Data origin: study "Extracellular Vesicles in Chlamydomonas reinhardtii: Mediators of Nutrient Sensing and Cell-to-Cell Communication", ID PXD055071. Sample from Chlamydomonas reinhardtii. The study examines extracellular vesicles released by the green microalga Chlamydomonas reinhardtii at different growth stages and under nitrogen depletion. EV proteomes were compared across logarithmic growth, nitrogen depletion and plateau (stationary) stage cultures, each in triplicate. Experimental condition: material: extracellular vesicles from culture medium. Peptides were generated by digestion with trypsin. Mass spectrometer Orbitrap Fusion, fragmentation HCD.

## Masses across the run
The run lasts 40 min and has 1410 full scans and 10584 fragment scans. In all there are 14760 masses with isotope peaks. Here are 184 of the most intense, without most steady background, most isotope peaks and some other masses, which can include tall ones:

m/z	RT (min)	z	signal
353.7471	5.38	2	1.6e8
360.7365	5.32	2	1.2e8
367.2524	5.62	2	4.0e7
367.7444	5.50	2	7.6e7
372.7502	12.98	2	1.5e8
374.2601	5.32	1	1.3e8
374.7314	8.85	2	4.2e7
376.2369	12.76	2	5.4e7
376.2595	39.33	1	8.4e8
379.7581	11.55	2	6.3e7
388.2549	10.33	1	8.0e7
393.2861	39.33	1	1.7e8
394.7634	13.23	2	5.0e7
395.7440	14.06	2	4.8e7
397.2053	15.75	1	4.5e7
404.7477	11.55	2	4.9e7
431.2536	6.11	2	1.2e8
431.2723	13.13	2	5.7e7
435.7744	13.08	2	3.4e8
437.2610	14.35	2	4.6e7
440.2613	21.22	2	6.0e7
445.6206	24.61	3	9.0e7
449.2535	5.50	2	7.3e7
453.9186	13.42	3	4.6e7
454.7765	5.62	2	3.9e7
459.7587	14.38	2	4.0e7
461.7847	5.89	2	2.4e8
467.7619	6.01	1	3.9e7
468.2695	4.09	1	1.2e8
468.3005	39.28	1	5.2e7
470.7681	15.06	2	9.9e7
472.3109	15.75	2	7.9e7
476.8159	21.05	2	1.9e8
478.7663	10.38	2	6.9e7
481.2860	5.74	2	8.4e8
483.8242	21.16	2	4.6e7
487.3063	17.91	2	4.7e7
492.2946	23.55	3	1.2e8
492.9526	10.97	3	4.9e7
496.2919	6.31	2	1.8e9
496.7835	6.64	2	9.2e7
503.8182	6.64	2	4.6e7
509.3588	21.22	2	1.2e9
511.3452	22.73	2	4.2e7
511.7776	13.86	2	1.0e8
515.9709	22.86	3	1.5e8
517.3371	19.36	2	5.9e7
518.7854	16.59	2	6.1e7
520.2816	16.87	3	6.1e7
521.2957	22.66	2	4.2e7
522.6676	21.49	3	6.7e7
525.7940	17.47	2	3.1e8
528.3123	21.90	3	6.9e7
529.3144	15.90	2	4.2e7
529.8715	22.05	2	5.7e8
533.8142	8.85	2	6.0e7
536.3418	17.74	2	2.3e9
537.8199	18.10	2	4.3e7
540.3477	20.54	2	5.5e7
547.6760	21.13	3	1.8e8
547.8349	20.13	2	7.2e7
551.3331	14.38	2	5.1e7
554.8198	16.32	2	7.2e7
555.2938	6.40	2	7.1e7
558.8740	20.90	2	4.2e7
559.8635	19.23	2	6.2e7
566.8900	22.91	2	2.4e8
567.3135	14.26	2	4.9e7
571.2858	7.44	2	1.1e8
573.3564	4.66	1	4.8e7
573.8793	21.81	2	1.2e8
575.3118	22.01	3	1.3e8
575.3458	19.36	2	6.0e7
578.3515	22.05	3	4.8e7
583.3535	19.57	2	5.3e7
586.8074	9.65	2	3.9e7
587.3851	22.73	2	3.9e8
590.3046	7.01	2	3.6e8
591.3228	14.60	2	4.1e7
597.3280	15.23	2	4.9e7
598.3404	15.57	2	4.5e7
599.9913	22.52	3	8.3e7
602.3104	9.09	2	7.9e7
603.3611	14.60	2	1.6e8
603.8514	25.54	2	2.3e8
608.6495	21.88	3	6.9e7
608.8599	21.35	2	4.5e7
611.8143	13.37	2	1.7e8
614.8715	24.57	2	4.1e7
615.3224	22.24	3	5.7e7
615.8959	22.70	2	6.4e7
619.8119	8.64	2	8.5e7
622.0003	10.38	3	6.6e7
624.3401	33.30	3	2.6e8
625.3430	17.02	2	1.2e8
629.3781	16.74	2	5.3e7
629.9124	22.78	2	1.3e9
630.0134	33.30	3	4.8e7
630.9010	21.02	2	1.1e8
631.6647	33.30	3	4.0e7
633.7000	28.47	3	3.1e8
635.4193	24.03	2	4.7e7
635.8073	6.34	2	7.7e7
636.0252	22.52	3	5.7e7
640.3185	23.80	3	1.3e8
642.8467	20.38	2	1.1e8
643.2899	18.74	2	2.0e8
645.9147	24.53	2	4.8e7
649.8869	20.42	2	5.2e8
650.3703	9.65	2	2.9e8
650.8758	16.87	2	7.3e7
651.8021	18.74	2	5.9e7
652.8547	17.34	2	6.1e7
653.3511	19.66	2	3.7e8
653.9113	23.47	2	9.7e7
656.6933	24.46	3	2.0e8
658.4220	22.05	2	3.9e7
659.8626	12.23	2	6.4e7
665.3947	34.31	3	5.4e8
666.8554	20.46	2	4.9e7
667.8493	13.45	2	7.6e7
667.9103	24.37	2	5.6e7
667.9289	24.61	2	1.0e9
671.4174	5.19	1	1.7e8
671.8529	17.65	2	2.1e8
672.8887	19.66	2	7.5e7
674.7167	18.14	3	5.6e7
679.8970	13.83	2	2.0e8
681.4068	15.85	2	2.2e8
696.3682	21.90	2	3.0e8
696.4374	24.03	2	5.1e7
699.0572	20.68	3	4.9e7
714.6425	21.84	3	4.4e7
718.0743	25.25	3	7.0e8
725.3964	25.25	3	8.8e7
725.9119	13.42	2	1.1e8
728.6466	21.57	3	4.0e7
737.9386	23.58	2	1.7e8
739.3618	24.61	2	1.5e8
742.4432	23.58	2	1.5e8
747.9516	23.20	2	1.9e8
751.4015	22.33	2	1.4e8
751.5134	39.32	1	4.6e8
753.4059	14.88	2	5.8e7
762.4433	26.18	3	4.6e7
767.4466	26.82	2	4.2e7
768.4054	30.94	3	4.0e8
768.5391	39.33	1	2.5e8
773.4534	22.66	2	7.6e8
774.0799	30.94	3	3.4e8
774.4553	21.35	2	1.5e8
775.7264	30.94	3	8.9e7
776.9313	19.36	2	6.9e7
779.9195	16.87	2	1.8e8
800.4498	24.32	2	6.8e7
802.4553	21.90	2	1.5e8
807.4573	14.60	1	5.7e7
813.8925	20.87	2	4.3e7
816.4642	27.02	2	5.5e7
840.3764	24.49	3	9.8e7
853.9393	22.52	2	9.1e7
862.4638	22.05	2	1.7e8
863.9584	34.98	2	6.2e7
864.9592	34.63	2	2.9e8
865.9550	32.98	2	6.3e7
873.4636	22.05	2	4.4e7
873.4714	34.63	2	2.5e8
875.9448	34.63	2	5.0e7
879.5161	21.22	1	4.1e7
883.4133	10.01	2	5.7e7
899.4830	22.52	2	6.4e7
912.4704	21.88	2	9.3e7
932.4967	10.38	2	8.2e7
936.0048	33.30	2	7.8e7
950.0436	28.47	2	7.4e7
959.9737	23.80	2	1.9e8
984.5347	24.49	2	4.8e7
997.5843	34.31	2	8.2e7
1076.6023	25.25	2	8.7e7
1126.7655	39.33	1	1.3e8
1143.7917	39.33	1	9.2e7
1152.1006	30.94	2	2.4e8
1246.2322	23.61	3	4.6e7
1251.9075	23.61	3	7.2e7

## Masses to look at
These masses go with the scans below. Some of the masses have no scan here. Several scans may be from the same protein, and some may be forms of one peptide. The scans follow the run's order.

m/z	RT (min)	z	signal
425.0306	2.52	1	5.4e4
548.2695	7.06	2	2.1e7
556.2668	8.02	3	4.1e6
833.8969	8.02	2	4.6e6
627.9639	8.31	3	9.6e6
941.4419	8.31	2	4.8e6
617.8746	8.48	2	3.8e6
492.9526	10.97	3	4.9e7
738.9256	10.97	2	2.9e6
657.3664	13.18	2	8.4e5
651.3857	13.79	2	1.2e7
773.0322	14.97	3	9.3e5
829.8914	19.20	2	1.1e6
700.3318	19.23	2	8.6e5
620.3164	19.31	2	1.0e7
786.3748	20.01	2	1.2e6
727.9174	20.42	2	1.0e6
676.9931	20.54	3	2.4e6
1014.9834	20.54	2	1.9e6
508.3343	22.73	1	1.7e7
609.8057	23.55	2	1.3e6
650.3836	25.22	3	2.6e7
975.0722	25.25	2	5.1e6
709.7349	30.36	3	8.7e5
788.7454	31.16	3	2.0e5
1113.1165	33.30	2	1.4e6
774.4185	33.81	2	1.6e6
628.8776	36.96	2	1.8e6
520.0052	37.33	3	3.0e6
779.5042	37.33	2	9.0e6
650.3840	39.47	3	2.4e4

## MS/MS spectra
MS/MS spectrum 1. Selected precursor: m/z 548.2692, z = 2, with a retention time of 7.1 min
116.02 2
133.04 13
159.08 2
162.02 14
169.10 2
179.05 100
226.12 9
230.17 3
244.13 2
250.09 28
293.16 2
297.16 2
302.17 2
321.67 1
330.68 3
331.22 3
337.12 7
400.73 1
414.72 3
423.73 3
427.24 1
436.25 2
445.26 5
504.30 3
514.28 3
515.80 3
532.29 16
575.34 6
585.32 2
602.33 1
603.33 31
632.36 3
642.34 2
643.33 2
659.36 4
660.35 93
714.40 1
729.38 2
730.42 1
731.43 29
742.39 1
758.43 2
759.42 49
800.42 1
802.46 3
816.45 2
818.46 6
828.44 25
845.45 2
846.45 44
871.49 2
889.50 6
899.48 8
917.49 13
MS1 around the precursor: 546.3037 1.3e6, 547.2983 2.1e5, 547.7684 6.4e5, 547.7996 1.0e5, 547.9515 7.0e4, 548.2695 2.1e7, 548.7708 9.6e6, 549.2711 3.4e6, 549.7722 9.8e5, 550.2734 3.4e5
First choice: [TMT6plex]-TNSAGVSAC[Carbamidomethyl], probability 0.99
Protein: Uncharacterized protein (CHLRE_09g392867v5, A0A2K3DCH9)
Peak labels:
m/z 133.04: immonium C(cam)
m/z 159.08: internal SA
m/z 179.05: y(1)
m/z 226.12: internal GVS-18
m/z 230.17: whole tag
m/z 244.13: internal GVS
m/z 250.09: y(2)
m/z 331.22: b(1)
m/z 337.12: y(3)
m/z 445.26: b(2)
m/z 504.30: a(3)
m/z 514.28: b(3)-18
m/z 532.29: b(3)
m/z 575.34: a(4)
m/z 585.32: b(4)-18
m/z 603.33: b(4)
m/z 632.36: a(5)
m/z 642.34: b(5)-18
m/z 643.33: b(5)-17
m/z 660.35: b(5)
m/z 731.43: a(6)
m/z 742.39: b(6)-17
m/z 759.42: b(6)
m/z 818.46: a(7)
m/z 828.44: b(7)-18
m/z 846.45: b(7)
m/z 889.50: a(8)
m/z 899.48: b(8)-18
m/z 917.49: b(8)

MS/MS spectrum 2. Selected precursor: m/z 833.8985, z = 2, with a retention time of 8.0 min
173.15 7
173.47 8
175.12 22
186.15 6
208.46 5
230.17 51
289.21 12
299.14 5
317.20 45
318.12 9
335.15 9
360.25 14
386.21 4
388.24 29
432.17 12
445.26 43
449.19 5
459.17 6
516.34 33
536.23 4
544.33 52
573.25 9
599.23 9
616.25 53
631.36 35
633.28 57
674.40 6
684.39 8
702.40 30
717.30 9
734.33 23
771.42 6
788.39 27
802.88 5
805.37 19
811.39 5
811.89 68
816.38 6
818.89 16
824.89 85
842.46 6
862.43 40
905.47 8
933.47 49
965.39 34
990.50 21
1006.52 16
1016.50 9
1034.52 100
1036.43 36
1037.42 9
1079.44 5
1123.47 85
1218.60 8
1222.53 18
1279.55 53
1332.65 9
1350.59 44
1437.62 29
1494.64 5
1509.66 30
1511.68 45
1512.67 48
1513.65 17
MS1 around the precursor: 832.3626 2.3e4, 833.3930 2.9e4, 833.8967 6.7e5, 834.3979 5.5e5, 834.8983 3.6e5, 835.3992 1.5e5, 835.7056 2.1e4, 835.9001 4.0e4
First choice: [TMT6plex]-SAGVSAC[Carbamidomethyl]ATPSNC[Carbamidomethyl]R, probability 0.99
Protein: Uncharacterized protein (CHLRE_09g392867v5, A0A2K3DCH9)
Peak labels:
m/z 175.12: y(1)
m/z 230.17: whole tag
m/z 289.21: a(1)
m/z 299.14: internal PSN
m/z 317.20: b(1)
m/z 318.12: y(2)-17
m/z 335.15: y(2)
m/z 360.25: a(2)
m/z 388.24: b(2)
m/z 432.17: y(3)-17
m/z 445.26: b(3)
m/z 449.19: y(3)
m/z 459.17: internal PSNC[Carbamidomethyl]
m/z 516.34: a(4)
m/z 536.23: y(4)
m/z 544.33: b(4)
m/z 616.25: y(5)-17
m/z 631.36: b(5)
m/z 633.28: y(5)
m/z 684.39: b(6)-18
m/z 702.40: b(6)
m/z 717.30: y(6)-17
m/z 734.33: y(6)
m/z 805.37: y(7)
m/z 824.89: prec-18^2
m/z 862.43: b(7)
m/z 905.47: a(8)
m/z 933.47: b(8)
m/z 965.39: y(8)
m/z 1006.52: a(9)
m/z 1016.50: b(9)-18
m/z 1034.52: b(9)
m/z 1036.43: y(9)
m/z 1123.47: y(10)
m/z 1218.60: b(11)
m/z 1222.53: y(11)
m/z 1279.55: y(12)
m/z 1332.65: b(12)
m/z 1350.59: y(13)

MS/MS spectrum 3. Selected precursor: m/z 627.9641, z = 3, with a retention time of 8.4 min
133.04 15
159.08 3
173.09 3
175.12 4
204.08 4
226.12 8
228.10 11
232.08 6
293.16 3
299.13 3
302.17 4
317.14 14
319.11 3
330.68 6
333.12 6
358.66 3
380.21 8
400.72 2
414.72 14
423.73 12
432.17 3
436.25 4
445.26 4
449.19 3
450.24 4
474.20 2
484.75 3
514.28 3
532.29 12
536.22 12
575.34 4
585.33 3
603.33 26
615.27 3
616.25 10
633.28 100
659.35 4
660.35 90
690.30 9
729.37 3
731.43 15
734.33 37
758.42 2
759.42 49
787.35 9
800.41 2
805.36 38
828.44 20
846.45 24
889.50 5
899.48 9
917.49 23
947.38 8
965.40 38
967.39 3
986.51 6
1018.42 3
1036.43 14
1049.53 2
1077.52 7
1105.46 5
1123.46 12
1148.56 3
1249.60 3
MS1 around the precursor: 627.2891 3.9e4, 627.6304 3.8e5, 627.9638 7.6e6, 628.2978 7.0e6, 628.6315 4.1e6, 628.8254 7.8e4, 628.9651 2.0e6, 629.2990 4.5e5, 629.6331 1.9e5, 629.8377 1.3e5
Relative to scan 2, the neutral mass is about 215.09 Da heavier. Recurring here: scan 2's y(3), y(4), y(5), y(6), y(7), y(8), y(9) and y(10). Shifted by that mass: scan 2's b(1) to 532.29 (b(3) here), b(2) to 603.33 (b(4) here), b(3) to 660.35 (b(5) here), b(4) to 759.42 (b(6) here), b(5) to 846.45 (b(7) here).
First choice: [TMT6plex]-TNSAGVSAC[Carbamidomethyl]ATPSNC[Carbamidomethyl]R, probability 0.99
Protein: Uncharacterized protein (CHLRE_09g392867v5, A0A2K3DCH9)
Peak labels:
m/z 133.04: immonium C(cam)
m/z 159.08: internal SA
m/z 173.09: internal AT
m/z 175.12: y(1)
m/z 204.08: internal AC[Carbamidomethyl]-28
m/z 232.08: internal AC[Carbamidomethyl]
m/z 299.13: internal PSN
m/z 317.14: y(5)^2
m/z 319.11: internal SAC[Carbamidomethyl]
m/z 333.12: internal C[Carbamidomethyl]AT
m/z 358.66: y(6)-18^2
m/z 432.17: y(3)-17
m/z 445.26: b(2)
m/z 449.19: y(3)
m/z 474.20: y(8)-18^2
m/z 514.28: b(3)-18
m/z 532.29: b(3)
m/z 536.22: y(4)
m/z 575.34: a(4)
m/z 585.33: b(4)-18
m/z 603.33: b(4)
m/z 615.27: y(5)-18
m/z 616.25: y(5)-17
m/z 633.28: y(5)
m/z 660.35: b(5)
m/z 731.43: a(6)
m/z 734.33: y(6)
m/z 759.42: b(6)
m/z 787.35: y(7)-18
m/z 805.36: y(7)
m/z 828.44: b(7)-18
m/z 846.45: b(7)
m/z 889.50: a(8)
m/z 899.48: b(8)-18
m/z 917.49: b(8)
m/z 947.38: y(8)-18
m/z 965.40: y(8)
m/z 1018.42: y(9)-18
m/z 1036.43: y(9)
m/z 1049.53: a(9)
m/z 1077.52: b(9)
m/z 1105.46: y(10)-18
m/z 1123.46: y(10)
m/z 1148.56: b(10)
m/z 1249.60: b(11)

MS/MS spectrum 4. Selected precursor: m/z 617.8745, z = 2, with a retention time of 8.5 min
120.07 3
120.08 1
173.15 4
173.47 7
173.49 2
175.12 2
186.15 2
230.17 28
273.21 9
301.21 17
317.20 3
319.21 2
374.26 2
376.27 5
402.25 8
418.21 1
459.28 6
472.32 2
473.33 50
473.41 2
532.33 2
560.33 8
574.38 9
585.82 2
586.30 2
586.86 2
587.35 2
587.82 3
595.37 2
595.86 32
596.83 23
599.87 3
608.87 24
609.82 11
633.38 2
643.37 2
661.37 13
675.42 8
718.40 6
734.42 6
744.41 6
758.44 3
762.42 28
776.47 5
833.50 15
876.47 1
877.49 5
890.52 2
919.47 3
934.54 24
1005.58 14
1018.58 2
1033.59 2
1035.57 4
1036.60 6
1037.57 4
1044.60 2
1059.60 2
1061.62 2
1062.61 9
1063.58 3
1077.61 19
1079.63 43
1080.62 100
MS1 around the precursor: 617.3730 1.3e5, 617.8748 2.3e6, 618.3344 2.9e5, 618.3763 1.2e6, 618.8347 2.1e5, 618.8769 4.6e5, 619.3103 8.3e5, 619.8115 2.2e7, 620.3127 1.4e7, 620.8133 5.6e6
First choice: [TMT6plex]-ATGTTTPK[TMT6plex], probability 0.99
Protein: Uncharacterized protein (CHLRE_09g392867v5, A0A2K3DCH9)
Peak labels:
m/z 230.17: whole tag
m/z 273.21: a(1)
m/z 301.21: b(1)
m/z 374.26: a(2)
m/z 376.27: y(1)
m/z 402.25: b(2)
m/z 459.28: b(3)
m/z 473.33: y(2)
m/z 532.33: a(4)
m/z 560.33: b(4)
m/z 574.38: y(3)
m/z 608.87: prec-18^2
m/z 633.38: a(5)
m/z 643.37: b(5)-18
m/z 661.37: b(5)
m/z 675.42: y(4)
m/z 734.42: a(6)
m/z 744.41: b(6)-18
m/z 762.42: b(6)
m/z 776.47: y(5)
m/z 833.50: y(6)
m/z 934.54: y(7)

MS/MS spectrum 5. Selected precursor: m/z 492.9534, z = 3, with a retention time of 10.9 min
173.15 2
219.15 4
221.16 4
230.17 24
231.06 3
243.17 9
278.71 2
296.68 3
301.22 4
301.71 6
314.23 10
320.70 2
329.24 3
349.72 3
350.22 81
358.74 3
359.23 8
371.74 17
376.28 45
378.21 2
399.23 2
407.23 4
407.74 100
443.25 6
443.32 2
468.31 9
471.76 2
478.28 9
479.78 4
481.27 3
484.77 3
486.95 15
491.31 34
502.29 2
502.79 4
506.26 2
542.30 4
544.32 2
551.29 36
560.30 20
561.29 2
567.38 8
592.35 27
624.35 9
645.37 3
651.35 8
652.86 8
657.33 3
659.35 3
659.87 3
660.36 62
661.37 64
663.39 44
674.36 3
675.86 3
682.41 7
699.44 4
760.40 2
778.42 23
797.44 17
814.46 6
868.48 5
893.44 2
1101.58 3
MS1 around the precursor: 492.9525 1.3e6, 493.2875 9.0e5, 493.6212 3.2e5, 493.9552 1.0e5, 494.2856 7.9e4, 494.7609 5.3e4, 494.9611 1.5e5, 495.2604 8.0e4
First choice: [TMT6plex]-VRVDDATDK[TMT6plex], probability 0.99
Protein: Uncharacterized protein (CHLRE_09g392867v5, A0A2K3DCH9)
Peak labels:
m/z 230.17: whole tag
m/z 231.06: internal DD
m/z 243.17: b(2)^2
m/z 296.68: y(3)^2
m/z 329.24: b(1)
m/z 350.22: b(4)^2
m/z 376.28: y(1)
m/z 399.23: b(5)-17^2
m/z 407.74: b(5)^2
m/z 443.25: b(6)^2
m/z 468.31: b(2)-17
m/z 484.77: b(7)-18^2
m/z 486.95: prec-18^3
m/z 491.31: y(2)
m/z 551.29: b(8)^2
m/z 567.38: b(3)-17
m/z 592.35: y(3)
m/z 645.37: y(4)-18
m/z 663.39: y(4)
m/z 682.41: b(4)-17
m/z 699.44: b(4)
m/z 760.40: y(5)-18
m/z 778.42: y(5)
m/z 797.44: b(5)-17
m/z 814.46: b(5)
m/z 868.48: b(6)-17
m/z 893.44: y(6)
m/z 1101.58: b(8)

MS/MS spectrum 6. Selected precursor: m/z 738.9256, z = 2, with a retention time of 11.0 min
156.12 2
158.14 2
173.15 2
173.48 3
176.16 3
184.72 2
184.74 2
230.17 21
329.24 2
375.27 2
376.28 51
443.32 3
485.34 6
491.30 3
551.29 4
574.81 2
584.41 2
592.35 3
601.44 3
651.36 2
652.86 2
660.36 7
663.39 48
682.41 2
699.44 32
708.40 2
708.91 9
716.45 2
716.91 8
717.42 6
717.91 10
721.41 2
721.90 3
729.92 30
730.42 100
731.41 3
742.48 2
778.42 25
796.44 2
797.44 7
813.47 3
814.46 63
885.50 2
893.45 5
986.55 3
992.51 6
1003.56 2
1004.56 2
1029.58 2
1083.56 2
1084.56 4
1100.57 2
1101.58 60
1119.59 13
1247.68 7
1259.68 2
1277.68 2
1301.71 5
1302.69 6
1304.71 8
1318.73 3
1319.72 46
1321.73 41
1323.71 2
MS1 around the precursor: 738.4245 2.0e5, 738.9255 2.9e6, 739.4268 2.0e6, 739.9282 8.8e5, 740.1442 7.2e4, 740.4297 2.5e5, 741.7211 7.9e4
Same neutral mass as scan 5, in a different charge state and at about the same time. The peaks in common include that scan's b(8), b(8)^2, y(1), y(2), y(3), y(4), y(5) and y(6).
First choice: [TMT6plex]-VRVDDATDK[TMT6plex], probability 0.99
Protein: Uncharacterized protein (CHLRE_09g392867v5, A0A2K3DCH9)
Peak labels:
m/z 230.17: whole tag
m/z 329.24: b(1)
m/z 376.28: y(1)
m/z 485.34: b(2)
m/z 491.30: y(2)
m/z 551.29: b(8)^2
m/z 574.81: y(8)^2
m/z 584.41: b(3)
m/z 592.35: y(3)
m/z 663.39: y(4)
m/z 682.41: b(4)-17
m/z 699.44: b(4)
m/z 729.92: prec-18^2
m/z 730.42: prec-17^2
m/z 778.42: y(5)
m/z 797.44: b(5)-17
m/z 814.46: b(5)
m/z 885.50: b(6)
m/z 893.45: y(6)
m/z 986.55: b(7)
m/z 992.51: y(7)
m/z 1083.56: b(8)-18
m/z 1101.58: b(8)

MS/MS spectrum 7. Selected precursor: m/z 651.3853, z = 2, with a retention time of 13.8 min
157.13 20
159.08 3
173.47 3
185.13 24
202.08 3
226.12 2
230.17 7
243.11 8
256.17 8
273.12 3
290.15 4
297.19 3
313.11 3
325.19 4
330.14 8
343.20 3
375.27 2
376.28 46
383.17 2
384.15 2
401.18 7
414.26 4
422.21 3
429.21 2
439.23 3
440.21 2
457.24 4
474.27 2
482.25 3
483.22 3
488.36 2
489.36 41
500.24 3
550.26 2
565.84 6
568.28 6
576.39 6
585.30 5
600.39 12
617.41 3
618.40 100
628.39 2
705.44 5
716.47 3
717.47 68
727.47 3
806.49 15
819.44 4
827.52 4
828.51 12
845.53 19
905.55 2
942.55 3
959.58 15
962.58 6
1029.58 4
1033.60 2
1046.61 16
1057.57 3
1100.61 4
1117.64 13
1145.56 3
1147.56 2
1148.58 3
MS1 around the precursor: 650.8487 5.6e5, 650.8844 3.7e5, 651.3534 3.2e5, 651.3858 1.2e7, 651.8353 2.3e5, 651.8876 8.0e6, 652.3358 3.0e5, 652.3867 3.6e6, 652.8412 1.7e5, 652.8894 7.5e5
First choice: AIASNQVEIK[TMT6plex], probability 0.99
Protein: Uncharacterized protein (CHLRE_09g392867v5, A0A2K3DCH9)
Peak labels:
m/z 157.13: a(2)
m/z 159.08: internal AS
m/z 185.13: b(2)
m/z 202.08: internal SN
m/z 230.17: whole tag
m/z 243.11: internal NQ
m/z 256.17: b(3)
m/z 273.12: internal ASN
m/z 325.19: b(4)-18
m/z 330.14: internal SNQ
m/z 343.20: b(4)
m/z 376.28: y(1)
m/z 401.18: internal ASNQ
m/z 414.26: y(5)-18^2
m/z 429.21: internal SNQV
m/z 439.23: b(5)-18
m/z 440.21: b(5)-17
m/z 457.24: b(5)
m/z 489.36: y(2)
m/z 568.28: b(6)-17
m/z 585.30: b(6)
m/z 600.39: y(3)-18
m/z 618.40: y(3)
m/z 717.47: y(4)
m/z 827.52: y(5)-18
m/z 828.51: y(5)-17
m/z 845.53: y(5)
m/z 942.55: y(6)-17
m/z 959.58: y(6)
m/z 1029.58: y(7)-17
m/z 1046.61: y(7)
m/z 1117.64: y(8)

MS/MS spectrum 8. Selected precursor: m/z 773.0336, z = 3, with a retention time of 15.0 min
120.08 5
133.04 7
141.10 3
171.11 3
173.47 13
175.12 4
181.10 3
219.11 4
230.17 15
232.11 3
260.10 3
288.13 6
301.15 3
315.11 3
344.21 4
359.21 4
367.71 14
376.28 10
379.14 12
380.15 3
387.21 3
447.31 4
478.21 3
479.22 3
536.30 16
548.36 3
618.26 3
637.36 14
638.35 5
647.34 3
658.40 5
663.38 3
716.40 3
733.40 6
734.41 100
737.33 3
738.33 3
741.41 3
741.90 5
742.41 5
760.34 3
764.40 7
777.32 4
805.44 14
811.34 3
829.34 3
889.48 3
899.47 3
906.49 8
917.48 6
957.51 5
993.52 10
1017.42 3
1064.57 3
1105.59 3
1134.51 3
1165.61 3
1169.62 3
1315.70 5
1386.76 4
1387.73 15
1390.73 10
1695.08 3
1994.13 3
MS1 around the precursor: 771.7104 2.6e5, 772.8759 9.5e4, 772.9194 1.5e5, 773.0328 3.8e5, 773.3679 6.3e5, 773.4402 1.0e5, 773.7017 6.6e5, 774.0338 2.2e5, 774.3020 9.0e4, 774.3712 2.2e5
First choice: FAC[Carbamidomethyl]VSATGPTC[Carbamidomethyl]TASTAPTC[Carbamidomethyl]K[TMT6plex], probability 0.99
Protein: Uncharacterized protein (CHLRE_09g392867v5, A0A2K3DCH9)
Peak labels:
m/z 120.08: immonium F
m/z 133.04: immonium C(cam)
m/z 219.11: b(2)
m/z 230.17: whole tag
m/z 367.71: y(4)^2
m/z 376.28: y(1)
m/z 379.14: b(3)
m/z 478.21: b(4)
m/z 536.30: y(2)
m/z 618.26: internal PTC[Carbamidomethyl]TAS
m/z 637.36: y(3)
m/z 716.40: y(4)-18
m/z 734.41: y(4)
m/z 737.33: b(7)
m/z 805.44: y(5)
m/z 889.48: y(6)-17
m/z 906.49: y(6)
m/z 993.52: y(7)
m/z 1064.57: y(8)
m/z 1165.61: y(9)

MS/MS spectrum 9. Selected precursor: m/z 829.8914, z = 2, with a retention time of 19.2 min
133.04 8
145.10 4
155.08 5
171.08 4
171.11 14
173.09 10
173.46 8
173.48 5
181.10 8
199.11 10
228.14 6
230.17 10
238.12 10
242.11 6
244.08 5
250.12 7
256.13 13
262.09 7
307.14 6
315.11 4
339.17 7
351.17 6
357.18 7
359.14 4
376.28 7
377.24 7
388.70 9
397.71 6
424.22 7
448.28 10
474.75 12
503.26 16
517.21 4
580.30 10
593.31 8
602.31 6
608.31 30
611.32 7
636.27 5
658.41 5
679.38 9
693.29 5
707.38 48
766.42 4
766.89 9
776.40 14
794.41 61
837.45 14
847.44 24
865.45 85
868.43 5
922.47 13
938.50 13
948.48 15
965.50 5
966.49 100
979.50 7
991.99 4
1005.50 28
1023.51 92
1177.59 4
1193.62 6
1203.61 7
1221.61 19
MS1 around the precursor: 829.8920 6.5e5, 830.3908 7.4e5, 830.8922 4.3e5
First choice: [TMT6plex]-FAC[Carbamidomethyl]VSATGPTC[Carbamidomethyl]TAS, probability 0.99
Protein: Uncharacterized protein (CHLRE_09g392867v5, A0A2K3DCH9)
Peak labels:
m/z 133.04: immonium C(cam)
m/z 145.10: internal AT-28
m/z 155.08: internal GP
m/z 171.11: internal PT-28
m/z 173.09: internal AT
m/z 181.10: internal PT-18
m/z 199.11: internal PT
m/z 230.17: whole tag
m/z 238.12: internal TGP-18
m/z 244.08: internal TC[Carbamidomethyl]-18
m/z 256.13: internal TGP
m/z 262.09: internal TC[Carbamidomethyl]
m/z 357.18: internal TGPT
m/z 359.14: internal PTC[Carbamidomethyl]
m/z 377.24: b(1)
m/z 448.28: b(2)
m/z 608.31: b(3)
m/z 636.27: y(6)
m/z 679.38: a(4)
m/z 693.29: y(7)
m/z 707.38: b(4)
m/z 766.42: a(5)
m/z 776.40: b(5)-18
m/z 794.41: b(5)
m/z 837.45: a(6)
m/z 847.44: b(6)-18
m/z 865.45: b(6)
m/z 938.50: a(7)
m/z 948.48: b(7)-18
m/z 966.49: b(7)
m/z 1005.50: b(8)-18
m/z 1023.51: b(8)
m/z 1193.62: a(10)
m/z 1203.61: b(10)-18
m/z 1221.61: b(10)

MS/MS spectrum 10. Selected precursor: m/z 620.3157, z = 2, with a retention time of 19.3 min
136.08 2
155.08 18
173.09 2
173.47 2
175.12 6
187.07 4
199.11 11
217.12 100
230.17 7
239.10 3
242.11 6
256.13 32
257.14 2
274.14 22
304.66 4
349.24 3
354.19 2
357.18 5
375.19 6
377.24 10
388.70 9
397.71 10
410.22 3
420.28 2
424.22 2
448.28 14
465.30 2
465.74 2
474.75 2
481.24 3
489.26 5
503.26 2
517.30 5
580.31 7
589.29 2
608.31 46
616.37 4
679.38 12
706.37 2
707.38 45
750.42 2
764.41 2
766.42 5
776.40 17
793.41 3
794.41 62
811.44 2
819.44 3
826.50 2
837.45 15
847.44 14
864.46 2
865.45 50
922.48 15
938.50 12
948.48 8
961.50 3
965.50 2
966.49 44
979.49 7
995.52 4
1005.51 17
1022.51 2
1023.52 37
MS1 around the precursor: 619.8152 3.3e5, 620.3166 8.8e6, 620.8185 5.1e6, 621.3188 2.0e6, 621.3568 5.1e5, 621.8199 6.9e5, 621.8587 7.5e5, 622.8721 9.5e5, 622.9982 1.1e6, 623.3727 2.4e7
Against scan 9, this peptide measures about 419.15 Da lighter. The peaks in common include that scan's b(1), b(2), b(3), b(4), b(5), b(6), b(7) and b(8). Shifted by that mass: scan 9's y(6) to 217.12 (y(2) here), y(7) to 274.14 (y(3) here).
First choice: [TMT6plex]-FAC[Carbamidomethyl]VSATGPT, probability 0.99
Protein: Uncharacterized protein (CHLRE_09g392867v5, A0A2K3DCH9)
Peak labels:
m/z 155.08: internal GP
m/z 173.09: internal AT
m/z 199.11: y(2)-18
m/z 217.12: y(2)
m/z 230.17: whole tag
m/z 256.13: y(3)-18
m/z 274.14: y(3)
m/z 349.24: a(1)
m/z 357.18: y(4)-18
m/z 375.19: y(4)
m/z 377.24: b(1)
m/z 420.28: a(2)
m/z 448.28: b(2)
m/z 580.31: a(3)
m/z 608.31: b(3)
m/z 679.38: a(4)
m/z 707.38: b(4)
m/z 766.42: a(5)
m/z 776.40: b(5)-18
m/z 794.41: b(5)
m/z 837.45: a(6)
m/z 847.44: b(6)-18
m/z 865.45: b(6)
m/z 938.50: a(7)
m/z 948.48: b(7)-18
m/z 966.49: b(7)
m/z 995.52: a(8)
m/z 1005.51: b(8)-18
m/z 1023.52: b(8)

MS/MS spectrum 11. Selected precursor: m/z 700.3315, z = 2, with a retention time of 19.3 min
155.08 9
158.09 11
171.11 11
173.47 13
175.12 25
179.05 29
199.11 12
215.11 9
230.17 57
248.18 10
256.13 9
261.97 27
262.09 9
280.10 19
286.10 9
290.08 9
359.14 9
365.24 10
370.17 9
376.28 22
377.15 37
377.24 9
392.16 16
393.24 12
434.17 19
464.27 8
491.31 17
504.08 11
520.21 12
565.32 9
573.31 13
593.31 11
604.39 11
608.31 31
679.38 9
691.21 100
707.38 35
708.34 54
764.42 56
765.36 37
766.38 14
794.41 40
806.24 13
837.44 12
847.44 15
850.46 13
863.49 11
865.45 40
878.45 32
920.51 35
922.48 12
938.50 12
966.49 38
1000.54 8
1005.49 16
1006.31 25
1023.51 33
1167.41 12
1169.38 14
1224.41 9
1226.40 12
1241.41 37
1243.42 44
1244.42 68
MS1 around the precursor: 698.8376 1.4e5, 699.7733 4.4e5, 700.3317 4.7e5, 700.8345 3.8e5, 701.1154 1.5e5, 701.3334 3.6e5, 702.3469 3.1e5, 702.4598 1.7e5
Relative to scan 10, the neutral mass is about 160.03 Da heavier. The peaks in common include scan 10's b(1), b(3), b(4), b(5), b(6), b(7) and b(8). Shifted by that mass: that scan's y(2) to 377.15 (y(3) here), y(3) to 434.17 (y(4) here).
First choice: [TMT6plex]-FAC[Carbamidomethyl]VSATGPTC[Carbamidomethyl], probability 0.99
Protein: Uncharacterized protein (CHLRE_09g392867v5, A0A2K3DCH9)
Peak labels:
m/z 179.05: y(1)
m/z 230.17: whole tag
m/z 256.13: internal TGP
m/z 262.09: y(2)-18
m/z 280.10: y(2)
m/z 359.14: y(3)-18
m/z 377.15: y(3)
m/z 377.24: b(1)
m/z 434.17: y(4)
m/z 608.31: b(3)
m/z 679.38: a(4)
m/z 707.38: b(4)
m/z 794.41: b(5)
m/z 847.44: b(6)-18
m/z 865.45: b(6)
m/z 938.50: a(7)
m/z 966.49: b(7)
m/z 1023.51: b(8)

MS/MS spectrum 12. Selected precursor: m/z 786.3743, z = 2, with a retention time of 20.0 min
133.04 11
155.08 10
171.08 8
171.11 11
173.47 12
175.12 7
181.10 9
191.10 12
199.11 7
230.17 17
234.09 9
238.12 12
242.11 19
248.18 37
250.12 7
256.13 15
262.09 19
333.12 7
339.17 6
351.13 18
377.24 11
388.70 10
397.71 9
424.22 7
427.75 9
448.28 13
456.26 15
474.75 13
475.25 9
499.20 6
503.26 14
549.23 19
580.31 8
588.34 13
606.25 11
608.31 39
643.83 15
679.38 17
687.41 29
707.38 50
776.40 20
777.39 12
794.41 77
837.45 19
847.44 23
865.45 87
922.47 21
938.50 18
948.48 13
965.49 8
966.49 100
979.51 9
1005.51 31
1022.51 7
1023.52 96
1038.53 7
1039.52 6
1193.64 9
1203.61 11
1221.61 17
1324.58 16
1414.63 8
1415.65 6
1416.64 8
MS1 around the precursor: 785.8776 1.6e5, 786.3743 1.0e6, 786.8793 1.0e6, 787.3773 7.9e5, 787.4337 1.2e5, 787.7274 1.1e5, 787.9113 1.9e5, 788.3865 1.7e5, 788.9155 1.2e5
Against scan 9, this peptide measures about 87.03 Da lighter. Recurring here: scan 9's b(2), b(3), b(4), b(5), b(6), b(7), b(8) and b(10). Moved by the same mass: that scan's y(6) to 549.23 (y(5) here), y(7) to 606.25 (y(6) here).
First choice: [TMT6plex]-FAC[Carbamidomethyl]VSATGPTC[Carbamidomethyl]TA, probability 0.99
Protein: Uncharacterized protein (CHLRE_09g392867v5, A0A2K3DCH9)
Peak labels:
m/z 133.04: immonium C(cam)
m/z 155.08: internal GP
m/z 171.11: internal PT-28
m/z 181.10: internal PT-18
m/z 191.10: y(2)
m/z 199.11: internal PT
m/z 230.17: whole tag
m/z 234.09: internal TC[Carbamidomethyl]-28
m/z 238.12: internal TGP-18
m/z 256.13: internal TGP
m/z 262.09: internal TC[Carbamidomethyl]
m/z 333.12: y(3)-18
m/z 351.13: y(3)
m/z 377.24: b(1)
m/z 448.28: b(2)
m/z 549.23: y(5)
m/z 580.31: a(3)
m/z 606.25: y(6)
m/z 608.31: b(3)
m/z 679.38: a(4)
m/z 707.38: b(4)
m/z 776.40: b(5)-18
m/z 794.41: b(5)
m/z 837.45: a(6)
m/z 847.44: b(6)-18
m/z 865.45: b(6)
m/z 938.50: a(7)
m/z 948.48: b(7)-18
m/z 966.49: b(7)
m/z 1005.51: b(8)-18
m/z 1023.52: b(8)
m/z 1203.61: b(10)-18
m/z 1221.61: b(10)

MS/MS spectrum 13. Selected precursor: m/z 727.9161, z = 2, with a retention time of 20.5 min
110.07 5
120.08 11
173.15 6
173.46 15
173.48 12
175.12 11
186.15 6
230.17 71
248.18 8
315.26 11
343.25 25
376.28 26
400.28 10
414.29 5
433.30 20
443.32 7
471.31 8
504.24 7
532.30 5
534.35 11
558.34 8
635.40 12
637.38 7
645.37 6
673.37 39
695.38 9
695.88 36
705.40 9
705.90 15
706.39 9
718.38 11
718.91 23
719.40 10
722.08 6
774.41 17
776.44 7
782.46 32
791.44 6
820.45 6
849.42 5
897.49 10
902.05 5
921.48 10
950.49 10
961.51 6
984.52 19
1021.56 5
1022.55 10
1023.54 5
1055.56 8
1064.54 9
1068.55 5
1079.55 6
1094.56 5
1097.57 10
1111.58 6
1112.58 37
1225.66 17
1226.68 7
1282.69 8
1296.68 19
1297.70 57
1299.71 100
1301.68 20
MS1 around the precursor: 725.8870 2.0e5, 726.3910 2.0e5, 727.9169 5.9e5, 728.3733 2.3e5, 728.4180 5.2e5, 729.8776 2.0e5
First choice: [TMT6plex]-LGASDFTTGK[TMT6plex], probability 0.99
Protein: Uncharacterized protein (CHLRE_09g392867v5, A0A2K3DCH9)
Peak labels:
m/z 120.08: immonium F
m/z 230.17: whole tag
m/z 315.26: a(1)
m/z 343.25: b(1)
m/z 376.28: y(1)
m/z 400.28: b(2)
m/z 433.30: y(2)
m/z 443.32: a(3)
m/z 471.31: b(3)
m/z 534.35: y(3)
m/z 558.34: b(4)
m/z 635.40: y(4)
m/z 673.37: b(5)
m/z 718.91: prec-18^2
m/z 719.40: prec-17^2
m/z 782.46: y(5)
m/z 820.45: b(6)
m/z 897.49: y(6)
m/z 921.48: b(7)
m/z 984.52: y(7)
m/z 1022.55: b(8)
m/z 1055.56: y(8)
m/z 1079.55: b(9)
m/z 1094.56: y(9)-18
m/z 1112.58: y(9)

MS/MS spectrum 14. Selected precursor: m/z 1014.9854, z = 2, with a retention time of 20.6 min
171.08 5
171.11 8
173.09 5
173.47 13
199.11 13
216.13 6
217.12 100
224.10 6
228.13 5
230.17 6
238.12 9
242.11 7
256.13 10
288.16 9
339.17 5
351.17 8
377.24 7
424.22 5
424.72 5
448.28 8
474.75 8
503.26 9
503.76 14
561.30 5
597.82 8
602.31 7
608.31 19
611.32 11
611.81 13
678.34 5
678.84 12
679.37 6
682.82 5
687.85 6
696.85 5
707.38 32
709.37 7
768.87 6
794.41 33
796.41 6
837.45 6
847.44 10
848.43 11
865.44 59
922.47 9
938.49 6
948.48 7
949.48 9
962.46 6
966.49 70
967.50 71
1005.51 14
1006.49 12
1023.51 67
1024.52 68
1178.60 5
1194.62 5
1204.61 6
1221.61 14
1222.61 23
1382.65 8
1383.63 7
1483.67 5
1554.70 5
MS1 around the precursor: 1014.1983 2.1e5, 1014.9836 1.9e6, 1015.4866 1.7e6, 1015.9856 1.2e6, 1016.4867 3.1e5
Relative to scan 9, this peptide measures about 370.19 Da heavier. Shared peaks include scan 9's b(2), b(3), b(4), b(5), b(6), b(7), b(8) and b(10).
First choice: [TMT6plex]-FAC[Carbamidomethyl]VSATGPTC[Carbamidomethyl]TASTAPT, probability 0.99
Protein: Uncharacterized protein (CHLRE_09g392867v5, A0A2K3DCH9)
Peak labels:
m/z 173.09: internal AT
m/z 199.11: y(2)-18
m/z 217.12: y(2)
m/z 230.17: whole tag
m/z 238.12: internal TGP-18
m/z 256.13: internal TGP
m/z 288.16: y(3)
m/z 377.24: b(1)
m/z 448.28: b(2)
m/z 608.31: b(3)
m/z 707.38: b(4)
m/z 794.41: b(5)
m/z 837.45: a(6)
m/z 847.44: b(6)-18
m/z 865.44: b(6)
m/z 948.48: b(7)-18
m/z 966.49: b(7)
m/z 967.50: b(7) isotope
m/z 1005.51: b(8)-18
m/z 1023.51: b(8)
m/z 1024.52: b(8) isotope
m/z 1221.61: b(10)

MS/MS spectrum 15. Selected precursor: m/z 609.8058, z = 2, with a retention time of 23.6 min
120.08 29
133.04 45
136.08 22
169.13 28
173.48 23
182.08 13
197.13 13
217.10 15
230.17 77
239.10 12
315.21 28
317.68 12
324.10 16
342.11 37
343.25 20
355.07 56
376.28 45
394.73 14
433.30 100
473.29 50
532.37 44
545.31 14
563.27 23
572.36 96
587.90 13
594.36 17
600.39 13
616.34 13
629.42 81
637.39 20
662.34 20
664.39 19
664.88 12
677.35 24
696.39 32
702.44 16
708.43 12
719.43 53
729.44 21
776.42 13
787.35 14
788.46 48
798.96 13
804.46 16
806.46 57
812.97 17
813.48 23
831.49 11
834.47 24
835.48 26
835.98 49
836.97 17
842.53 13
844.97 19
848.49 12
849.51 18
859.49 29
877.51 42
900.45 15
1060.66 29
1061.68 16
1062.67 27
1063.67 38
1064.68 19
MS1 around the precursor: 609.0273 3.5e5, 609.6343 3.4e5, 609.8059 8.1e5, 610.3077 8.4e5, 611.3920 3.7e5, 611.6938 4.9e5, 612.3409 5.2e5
First choice: [TMT6plex]-TAAVFSAC[Carbamidomethyl]Y, probability 0.99
Protein: Uncharacterized protein (CHLRE_09g392867v5, A0A2K3DCH9)
Peak labels:
m/z 120.08: immonium F
m/z 133.04: immonium C(cam)
m/z 136.08: immonium Y
m/z 182.08: y(1)
m/z 230.17: whole tag
m/z 324.10: y(2)-18
m/z 342.11: y(2)
m/z 572.36: b(4)
m/z 719.43: b(5)
m/z 788.46: b(6)-18
m/z 806.46: b(6)
m/z 849.51: a(7)
m/z 859.49: b(7)-18
m/z 877.51: b(7)

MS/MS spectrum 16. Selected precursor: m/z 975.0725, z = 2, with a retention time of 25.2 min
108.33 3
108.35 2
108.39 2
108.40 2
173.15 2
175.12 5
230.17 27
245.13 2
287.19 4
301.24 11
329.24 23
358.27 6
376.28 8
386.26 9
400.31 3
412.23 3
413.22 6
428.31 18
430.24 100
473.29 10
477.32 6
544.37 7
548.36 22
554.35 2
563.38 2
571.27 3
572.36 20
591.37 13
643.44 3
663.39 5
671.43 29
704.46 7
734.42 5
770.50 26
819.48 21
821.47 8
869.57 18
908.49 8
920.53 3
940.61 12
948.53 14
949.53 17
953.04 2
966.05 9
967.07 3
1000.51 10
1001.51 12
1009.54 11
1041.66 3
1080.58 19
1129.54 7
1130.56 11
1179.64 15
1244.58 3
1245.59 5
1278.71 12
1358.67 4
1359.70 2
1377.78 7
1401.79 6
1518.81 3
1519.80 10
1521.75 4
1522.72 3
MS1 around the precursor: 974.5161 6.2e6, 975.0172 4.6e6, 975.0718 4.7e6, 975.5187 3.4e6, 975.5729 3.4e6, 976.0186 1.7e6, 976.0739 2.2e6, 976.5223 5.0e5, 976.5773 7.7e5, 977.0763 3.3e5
First choice: [TMT6plex]-GVSVVVVATSSADATK[TMT6plex], probability 0.99
Protein: Uncharacterized protein (CHLRE_09g392867v5, A0A2K3DCH9)
Peak labels:
m/z 230.17: whole tag
m/z 287.19: b(1)
m/z 358.27: a(2)
m/z 376.28: y(1)
m/z 386.26: b(2)
m/z 473.29: b(3)
m/z 477.32: y(2)
m/z 544.37: a(4)
m/z 548.36: y(3)
m/z 554.35: b(4)-18
m/z 572.36: b(4)
m/z 643.44: a(5)
m/z 663.39: y(4)
m/z 671.43: b(5)
m/z 734.42: y(5)
m/z 770.50: b(6)
m/z 869.57: b(7)
m/z 908.49: y(7)
m/z 940.61: b(8)
m/z 1009.54: y(8)
m/z 1041.66: b(9)
m/z 1080.58: y(9)
m/z 1179.64: y(10)
m/z 1278.71: y(11)
m/z 1377.78: y(12)
m/z 1401.79: b(13)
Likely co-fragmented peptide: [TMT6plex]-VVYLDEPSTGLDPASR (2+, m/z 974.52): y(1) 175.12, b(2) 428.31, y(4) 430.24, b(3) 591.37, b(4) 704.46, b(5) 819.48, b(6) 948.53, y(10) 1000.51, y(12) 1244.58

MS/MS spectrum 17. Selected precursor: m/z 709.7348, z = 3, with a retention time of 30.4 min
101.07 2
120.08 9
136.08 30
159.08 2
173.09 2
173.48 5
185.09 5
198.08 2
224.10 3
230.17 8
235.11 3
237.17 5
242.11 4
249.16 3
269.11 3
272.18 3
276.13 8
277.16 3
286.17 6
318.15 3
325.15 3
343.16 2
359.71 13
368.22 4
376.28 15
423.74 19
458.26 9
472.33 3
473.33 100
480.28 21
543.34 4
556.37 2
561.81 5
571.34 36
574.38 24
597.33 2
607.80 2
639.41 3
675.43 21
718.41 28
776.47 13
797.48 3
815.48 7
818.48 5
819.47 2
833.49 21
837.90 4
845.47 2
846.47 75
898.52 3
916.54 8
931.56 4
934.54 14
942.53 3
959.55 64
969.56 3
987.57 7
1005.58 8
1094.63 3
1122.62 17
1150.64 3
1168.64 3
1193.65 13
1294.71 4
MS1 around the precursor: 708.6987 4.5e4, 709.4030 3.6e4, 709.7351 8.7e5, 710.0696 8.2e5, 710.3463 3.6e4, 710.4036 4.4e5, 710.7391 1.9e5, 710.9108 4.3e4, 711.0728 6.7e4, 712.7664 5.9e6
Compared with scan 4, the neutral mass is about 892.45 Da heavier. Shared peaks include scan 4's y(1), y(2), y(3), y(4), y(5), y(6) and y(7). Moved by the same mass: that scan's b(1) to 1193.65 (b(8) here), b(2) to 1294.71 (b(9) here).
First choice: [TMT6plex]-NNIFQLYATGTTTPK[TMT6plex], probability 0.99
Protein: Uncharacterized protein (CHLRE_09g392867v5, A0A2K3DCH9)
Peak labels:
m/z 101.07: immonium Q
m/z 120.08: immonium F
m/z 136.08: immonium Y
m/z 159.08: internal TG
m/z 173.09: internal AT
m/z 230.17: whole tag
m/z 235.11: internal YA
m/z 237.17: y(2)^2
m/z 276.13: internal FQ
m/z 376.28: y(1)
m/z 458.26: b(2)
m/z 473.33: y(2)
m/z 543.34: a(3)
m/z 556.37: y(3)-18
m/z 571.34: b(3)
m/z 574.38: y(3)
m/z 675.43: y(4)
m/z 718.41: b(4)
m/z 776.47: y(5)
m/z 815.48: y(6)-18
m/z 818.48: a(5)
m/z 833.49: y(6)
m/z 846.47: b(5)
m/z 916.54: y(7)-18
m/z 931.56: a(6)
m/z 934.54: y(7)
m/z 942.53: b(6)-17
m/z 959.55: b(6)
m/z 987.57: y(8)-18
m/z 1005.58: y(8)
m/z 1122.62: b(7)
m/z 1150.64: y(9)-18
m/z 1168.64: y(9)
m/z 1193.65: b(8)
m/z 1294.71: b(9)

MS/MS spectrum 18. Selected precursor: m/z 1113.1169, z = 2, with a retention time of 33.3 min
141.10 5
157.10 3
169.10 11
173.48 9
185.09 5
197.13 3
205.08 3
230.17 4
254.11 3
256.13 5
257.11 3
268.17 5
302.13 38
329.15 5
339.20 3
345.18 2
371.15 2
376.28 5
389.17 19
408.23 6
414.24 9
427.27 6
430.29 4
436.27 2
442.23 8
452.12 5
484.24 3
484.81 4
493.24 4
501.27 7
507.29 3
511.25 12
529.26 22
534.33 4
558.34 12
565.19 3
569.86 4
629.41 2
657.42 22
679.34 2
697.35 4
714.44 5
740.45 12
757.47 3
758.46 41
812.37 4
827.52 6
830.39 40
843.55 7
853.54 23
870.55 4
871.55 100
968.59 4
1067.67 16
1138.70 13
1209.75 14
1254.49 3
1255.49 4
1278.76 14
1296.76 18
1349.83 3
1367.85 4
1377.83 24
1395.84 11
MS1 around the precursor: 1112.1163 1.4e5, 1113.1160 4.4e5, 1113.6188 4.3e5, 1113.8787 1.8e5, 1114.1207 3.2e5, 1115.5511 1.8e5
First choice: [TMT6plex]-SLQVTLPVAASVPSSGLSPAD, probability 0.99
Protein: Uncharacterized protein (CHLRE_09g392867v5, A0A2K3DCH9)
Peak labels:
m/z 141.10: internal PA-28
m/z 157.10: internal PS-28
m/z 169.10: internal PA
m/z 185.09: internal PS
m/z 197.13: internal PV
m/z 205.08: y(2)
m/z 230.17: whole tag
m/z 256.13: internal SPA
m/z 268.17: internal PVA
m/z 302.13: y(3)
m/z 329.15: internal PSSG
m/z 339.20: internal PVAA
m/z 345.18: internal SSGL
m/z 371.15: y(4)-18
m/z 389.17: y(4)
m/z 430.29: b(2)
m/z 442.23: internal PSSGL
m/z 484.24: y(5)-18
m/z 529.26: internal PSSGLS
m/z 558.34: b(3)
m/z 657.42: b(4)
m/z 740.45: b(5)-18
m/z 758.46: b(5)
m/z 812.37: y(9)-18
m/z 830.39: y(9)
m/z 843.55: a(6)
m/z 853.54: b(6)-18
m/z 871.55: b(6)
m/z 968.59: b(7)
m/z 1067.67: b(8)
m/z 1138.70: b(9)
m/z 1209.75: b(10)
m/z 1278.76: b(11)-18
m/z 1296.76: b(11)
m/z 1367.85: a(12)
m/z 1377.83: b(12)-18
m/z 1395.84: b(12)

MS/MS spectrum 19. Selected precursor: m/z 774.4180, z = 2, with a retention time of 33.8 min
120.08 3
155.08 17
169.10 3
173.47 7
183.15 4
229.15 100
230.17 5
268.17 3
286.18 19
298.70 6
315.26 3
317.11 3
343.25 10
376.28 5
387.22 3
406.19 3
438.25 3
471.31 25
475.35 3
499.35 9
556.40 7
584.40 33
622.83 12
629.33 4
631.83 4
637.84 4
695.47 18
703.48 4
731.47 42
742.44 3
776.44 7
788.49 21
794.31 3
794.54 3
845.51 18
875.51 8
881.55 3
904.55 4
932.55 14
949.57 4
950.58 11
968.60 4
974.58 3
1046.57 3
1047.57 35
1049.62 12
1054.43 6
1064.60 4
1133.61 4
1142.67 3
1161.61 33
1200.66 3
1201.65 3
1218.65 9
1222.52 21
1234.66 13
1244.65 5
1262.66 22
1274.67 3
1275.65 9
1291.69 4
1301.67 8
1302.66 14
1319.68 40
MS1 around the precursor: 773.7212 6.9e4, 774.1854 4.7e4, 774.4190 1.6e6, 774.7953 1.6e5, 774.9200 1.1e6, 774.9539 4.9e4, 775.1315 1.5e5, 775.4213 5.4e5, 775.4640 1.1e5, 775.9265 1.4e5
First choice: [TMT6plex]-LQLFGGSDNTGPL, probability 0.99
Protein: Uncharacterized protein (CHLRE_09g392867v5, A0A2K3DCH9)
Peak labels:
m/z 120.08: immonium F
m/z 155.08: internal GP
m/z 229.15: y(2)
m/z 230.17: whole tag
m/z 268.17: y(3)-18
m/z 286.18: y(3)
m/z 315.26: a(1)
m/z 317.11: internal SDN
m/z 343.25: b(1)
m/z 387.22: y(4)
m/z 471.31: b(2)
m/z 556.40: a(3)
m/z 584.40: b(3)
m/z 731.47: b(4)
m/z 788.49: b(5)
m/z 845.51: b(6)
m/z 904.55: a(7)
m/z 932.55: b(7)
m/z 1047.57: b(8)
m/z 1161.61: b(9)
m/z 1234.66: a(10)
m/z 1244.65: b(10)-18
m/z 1262.66: b(10)
m/z 1291.69: a(11)
m/z 1301.67: b(11)-18
m/z 1302.66: b(11)-17
m/z 1319.68: b(11)

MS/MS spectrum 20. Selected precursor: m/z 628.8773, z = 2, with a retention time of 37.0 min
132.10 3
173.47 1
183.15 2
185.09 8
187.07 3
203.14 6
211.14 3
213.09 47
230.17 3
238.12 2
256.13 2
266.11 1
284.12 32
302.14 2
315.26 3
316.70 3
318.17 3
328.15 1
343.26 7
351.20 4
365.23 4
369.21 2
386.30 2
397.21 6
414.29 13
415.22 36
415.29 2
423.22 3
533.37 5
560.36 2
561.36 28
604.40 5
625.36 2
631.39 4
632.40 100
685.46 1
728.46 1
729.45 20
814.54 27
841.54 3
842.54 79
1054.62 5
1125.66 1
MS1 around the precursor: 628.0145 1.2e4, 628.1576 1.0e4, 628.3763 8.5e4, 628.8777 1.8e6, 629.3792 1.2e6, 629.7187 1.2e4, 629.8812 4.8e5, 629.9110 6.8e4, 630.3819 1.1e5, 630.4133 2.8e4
First choice: [TMT6plex]-LAFAPLPDAL, probability 0.99
Protein: Uncharacterized protein (CHLRE_09g392867v5, A0A2K3DCH9)
Peak labels:
m/z 132.10: y(1)
m/z 183.15: internal PL-28
m/z 185.09: internal PD-28
m/z 187.07: internal DA
m/z 203.14: y(2)
m/z 211.14: internal PL
m/z 213.09: internal PD
m/z 230.17: whole tag
m/z 284.12: internal PDA
m/z 315.26: a(1)
m/z 318.17: y(3)
m/z 343.26: b(1)
m/z 386.30: a(2)
m/z 397.21: y(4)-18
m/z 414.29: b(2)
m/z 415.22: y(4)
m/z 423.22: internal PLPD
m/z 533.37: a(3)
m/z 561.36: b(3)
m/z 604.40: a(4)
m/z 625.36: y(6)
m/z 632.40: b(4)
m/z 729.45: b(5)
m/z 814.54: a(6)
m/z 842.54: b(6)
m/z 1054.62: b(8)
m/z 1125.66: b(9)

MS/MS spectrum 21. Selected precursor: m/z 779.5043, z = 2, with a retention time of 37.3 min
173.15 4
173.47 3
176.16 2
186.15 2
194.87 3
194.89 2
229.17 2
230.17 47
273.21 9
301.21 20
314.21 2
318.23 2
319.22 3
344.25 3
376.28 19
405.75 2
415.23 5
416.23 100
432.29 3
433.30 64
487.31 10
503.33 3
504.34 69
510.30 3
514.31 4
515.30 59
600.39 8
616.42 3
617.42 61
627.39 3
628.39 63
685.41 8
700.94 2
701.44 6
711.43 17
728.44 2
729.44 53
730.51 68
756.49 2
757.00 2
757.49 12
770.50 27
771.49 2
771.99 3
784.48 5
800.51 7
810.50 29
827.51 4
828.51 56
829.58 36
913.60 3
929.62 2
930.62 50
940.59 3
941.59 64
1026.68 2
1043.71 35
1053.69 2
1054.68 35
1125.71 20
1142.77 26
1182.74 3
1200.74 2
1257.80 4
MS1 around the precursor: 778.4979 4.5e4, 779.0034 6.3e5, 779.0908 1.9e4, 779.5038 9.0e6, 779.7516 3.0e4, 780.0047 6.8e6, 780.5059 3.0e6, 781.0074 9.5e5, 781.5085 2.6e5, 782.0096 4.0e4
First choice: [TMT6plex]-ADVLTVLLAGK[TMT6plex], probability 0.99
Protein: Uncharacterized protein (CHLRE_09g392867v5, A0A2K3DCH9)
Peak labels:
m/z 230.17: whole tag
m/z 273.21: a(1)
m/z 301.21: b(1)
m/z 314.21: internal VLT
m/z 376.28: y(1)
m/z 416.23: b(2)
m/z 433.30: y(2)
m/z 487.31: a(3)
m/z 504.34: y(3)
m/z 515.30: b(3)
m/z 600.39: y(4)-17
m/z 617.42: y(4)
m/z 628.39: b(4)
m/z 701.44: a(5)
m/z 711.43: b(5)-18
m/z 729.44: b(5)
m/z 730.51: y(5)
m/z 770.50: prec-18^2
m/z 800.51: a(6)
m/z 810.50: b(6)-18
m/z 828.51: b(6)
m/z 829.58: y(6)
m/z 913.60: y(7)-17
m/z 930.62: y(7)
m/z 941.59: b(7)
m/z 1026.68: y(8)-17
m/z 1043.71: y(8)
m/z 1054.68: b(8)
m/z 1125.71: b(9)
m/z 1142.77: y(9)
m/z 1182.74: b(10)
m/z 1257.80: y(10)

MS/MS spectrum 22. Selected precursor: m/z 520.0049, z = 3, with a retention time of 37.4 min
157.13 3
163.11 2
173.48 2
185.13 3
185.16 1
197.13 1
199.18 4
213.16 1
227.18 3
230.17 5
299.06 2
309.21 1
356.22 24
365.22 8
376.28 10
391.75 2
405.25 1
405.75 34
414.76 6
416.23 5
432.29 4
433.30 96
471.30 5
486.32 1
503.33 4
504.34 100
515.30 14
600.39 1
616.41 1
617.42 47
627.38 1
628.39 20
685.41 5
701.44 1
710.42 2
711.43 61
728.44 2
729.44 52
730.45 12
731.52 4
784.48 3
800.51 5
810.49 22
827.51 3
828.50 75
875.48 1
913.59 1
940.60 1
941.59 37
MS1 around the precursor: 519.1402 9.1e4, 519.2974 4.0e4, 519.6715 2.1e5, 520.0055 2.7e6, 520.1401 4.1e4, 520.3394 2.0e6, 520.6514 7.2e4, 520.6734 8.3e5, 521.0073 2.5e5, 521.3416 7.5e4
Same neutral mass as scan 21, at another charge and at about the same time. Shared peaks include that scan's b(4), b(5), b(6), b(7), y(1), y(2), y(3) and y(4).
First choice: [TMT6plex]-ADVLTVLLAGK[TMT6plex], probability 0.99
Protein: Uncharacterized protein (CHLRE_09g392867v5, A0A2K3DCH9)
Peak labels:
m/z 157.13: internal LA-28
m/z 185.13: internal LA
m/z 185.16: internal VL-28
m/z 199.18: internal LL-28
m/z 213.16: internal VL
m/z 227.18: internal LL
m/z 230.17: whole tag
m/z 309.21: y(4)^2
m/z 376.28: y(1)
m/z 416.23: b(2)
m/z 433.30: y(2)
m/z 486.32: y(3)-18
m/z 504.34: y(3)
m/z 515.30: b(3)
m/z 600.39: y(4)-17
m/z 617.42: y(4)
m/z 628.39: b(4)
m/z 701.44: a(5)
m/z 711.43: b(5)-18
m/z 729.44: b(5)
m/z 800.51: a(6)
m/z 810.49: b(6)-18
m/z 828.50: b(6)
m/z 913.59: y(7)-17
m/z 941.59: b(7)

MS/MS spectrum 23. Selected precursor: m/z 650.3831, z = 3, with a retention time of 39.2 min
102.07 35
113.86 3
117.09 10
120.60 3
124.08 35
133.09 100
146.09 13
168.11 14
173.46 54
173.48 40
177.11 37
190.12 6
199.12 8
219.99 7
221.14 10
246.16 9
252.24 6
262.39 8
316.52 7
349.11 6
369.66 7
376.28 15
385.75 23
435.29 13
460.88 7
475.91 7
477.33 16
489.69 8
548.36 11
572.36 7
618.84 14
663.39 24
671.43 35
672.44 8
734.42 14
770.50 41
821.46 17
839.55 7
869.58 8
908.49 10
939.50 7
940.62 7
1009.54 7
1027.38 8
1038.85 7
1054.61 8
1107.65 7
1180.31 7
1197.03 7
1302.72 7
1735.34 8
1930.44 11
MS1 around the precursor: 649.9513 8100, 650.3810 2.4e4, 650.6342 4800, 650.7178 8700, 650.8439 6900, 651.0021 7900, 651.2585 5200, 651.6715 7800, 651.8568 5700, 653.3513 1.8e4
Same neutral mass as scan 16, at another charge, but 14 min later. Shared peaks include scan 16's b(7), y(1), y(2), y(3), y(4), y(5), y(7) and y(8).
First choice: [TMT6plex]-GVSVVVVATSSADATK[TMT6plex], probability 0.99
Protein: Uncharacterized protein (CHLRE_09g392867v5, A0A2K3DCH9)
Peak labels:
m/z 376.28: y(1)
m/z 477.33: y(2)
m/z 548.36: y(3)
m/z 572.36: b(4)
m/z 663.39: y(4)
m/z 671.43: b(5)
m/z 734.42: y(5)
m/z 770.50: b(6)
m/z 821.46: y(6)
m/z 869.58: b(7)
m/z 908.49: y(7)
m/z 1009.54: y(8)

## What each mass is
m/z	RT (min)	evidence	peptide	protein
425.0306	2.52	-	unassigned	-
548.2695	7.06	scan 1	[TMT6plex]-TNSAGVSAC[Carbamidomethyl]	Uncharacterized protein (A0A2K3DCH9)
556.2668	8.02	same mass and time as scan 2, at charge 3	[TMT6plex]-SAGVSAC[Carbamidomethyl]ATPSNC[Carbamidomethyl]R	Uncharacterized protein (A0A2K3DCH9)
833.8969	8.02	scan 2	[TMT6plex]-SAGVSAC[Carbamidomethyl]ATPSNC[Carbamidomethyl]R	Uncharacterized protein (A0A2K3DCH9)
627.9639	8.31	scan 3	[TMT6plex]-TNSAGVSAC[Carbamidomethyl]ATPSNC[Carbamidomethyl]R	Uncharacterized protein (A0A2K3DCH9)
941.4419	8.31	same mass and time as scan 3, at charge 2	[TMT6plex]-TNSAGVSAC[Carbamidomethyl]ATPSNC[Carbamidomethyl]R	Uncharacterized protein (A0A2K3DCH9)
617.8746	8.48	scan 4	[TMT6plex]-ATGTTTPK[TMT6plex]	Uncharacterized protein (A0A2K3DCH9)
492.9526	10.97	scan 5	[TMT6plex]-VRVDDATDK[TMT6plex]	Uncharacterized protein (A0A2K3DCH9)
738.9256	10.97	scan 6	[TMT6plex]-VRVDDATDK[TMT6plex]	Uncharacterized protein (A0A2K3DCH9)
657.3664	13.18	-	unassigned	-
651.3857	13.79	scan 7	AIASNQVEIK[TMT6plex]	Uncharacterized protein (A0A2K3DCH9)
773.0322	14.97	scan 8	FAC[Carbamidomethyl]VSATGPTC[Carbamidomethyl]TASTAPTC[Carbamidomethyl]K[TMT6plex]	Uncharacterized protein (A0A2K3DCH9)
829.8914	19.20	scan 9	[TMT6plex]-FAC[Carbamidomethyl]VSATGPTC[Carbamidomethyl]TAS	Uncharacterized protein (A0A2K3DCH9)
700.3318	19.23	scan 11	[TMT6plex]-FAC[Carbamidomethyl]VSATGPTC[Carbamidomethyl]	Uncharacterized protein (A0A2K3DCH9)
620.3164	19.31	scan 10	[TMT6plex]-FAC[Carbamidomethyl]VSATGPT	Uncharacterized protein (A0A2K3DCH9)
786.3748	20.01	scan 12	[TMT6plex]-FAC[Carbamidomethyl]VSATGPTC[Carbamidomethyl]TA	Uncharacterized protein (A0A2K3DCH9)
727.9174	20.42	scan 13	[TMT6plex]-LGASDFTTGK[TMT6plex]	Uncharacterized protein (A0A2K3DCH9)
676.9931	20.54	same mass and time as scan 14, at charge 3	[TMT6plex]-FAC[Carbamidomethyl]VSATGPTC[Carbamidomethyl]TASTAPT	Uncharacterized protein (A0A2K3DCH9)
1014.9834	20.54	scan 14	[TMT6plex]-FAC[Carbamidomethyl]VSATGPTC[Carbamidomethyl]TASTAPT	Uncharacterized protein (A0A2K3DCH9)
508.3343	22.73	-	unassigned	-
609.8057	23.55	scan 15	[TMT6plex]-TAAVFSAC[Carbamidomethyl]Y	Uncharacterized protein (A0A2K3DCH9)
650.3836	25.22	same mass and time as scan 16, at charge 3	[TMT6plex]-GVSVVVVATSSADATK[TMT6plex]	Uncharacterized protein (A0A2K3DCH9)
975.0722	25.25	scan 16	[TMT6plex]-GVSVVVVATSSADATK[TMT6plex]	Uncharacterized protein (A0A2K3DCH9)
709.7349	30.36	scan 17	[TMT6plex]-NNIFQLYATGTTTPK[TMT6plex]	Uncharacterized protein (A0A2K3DCH9)
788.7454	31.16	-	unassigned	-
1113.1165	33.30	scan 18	[TMT6plex]-SLQVTLPVAASVPSSGLSPAD	Uncharacterized protein (A0A2K3DCH9)
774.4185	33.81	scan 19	[TMT6plex]-LQLFGGSDNTGPL	Uncharacterized protein (A0A2K3DCH9)
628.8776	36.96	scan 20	[TMT6plex]-LAFAPLPDAL	Uncharacterized protein (A0A2K3DCH9)
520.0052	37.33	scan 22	[TMT6plex]-ADVLTVLLAGK[TMT6plex]	Uncharacterized protein (A0A2K3DCH9)
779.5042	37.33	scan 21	[TMT6plex]-ADVLTVLLAGK[TMT6plex]	Uncharacterized protein (A0A2K3DCH9)
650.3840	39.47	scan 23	[TMT6plex]-GVSVVVVATSSADATK[TMT6plex]	Uncharacterized protein (A0A2K3DCH9)

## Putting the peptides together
- Scans 1, 2, 3, 4, 5, 6, 7, 8, 9, 10, 11, 12, 13, 14, 15, 16, 17, 18, 19, 20, 21, 22 and 23: 20 peptides of Uncharacterized protein (CHLRE_09g392867v5, A0A2K3DCH9). These scans cover residues 2090-2109, 2253-2273, 2275-2298, 2349-2358, 2400-2408, 2435-2473, 2496-2505 and 2630-2656 of its 4389 residues.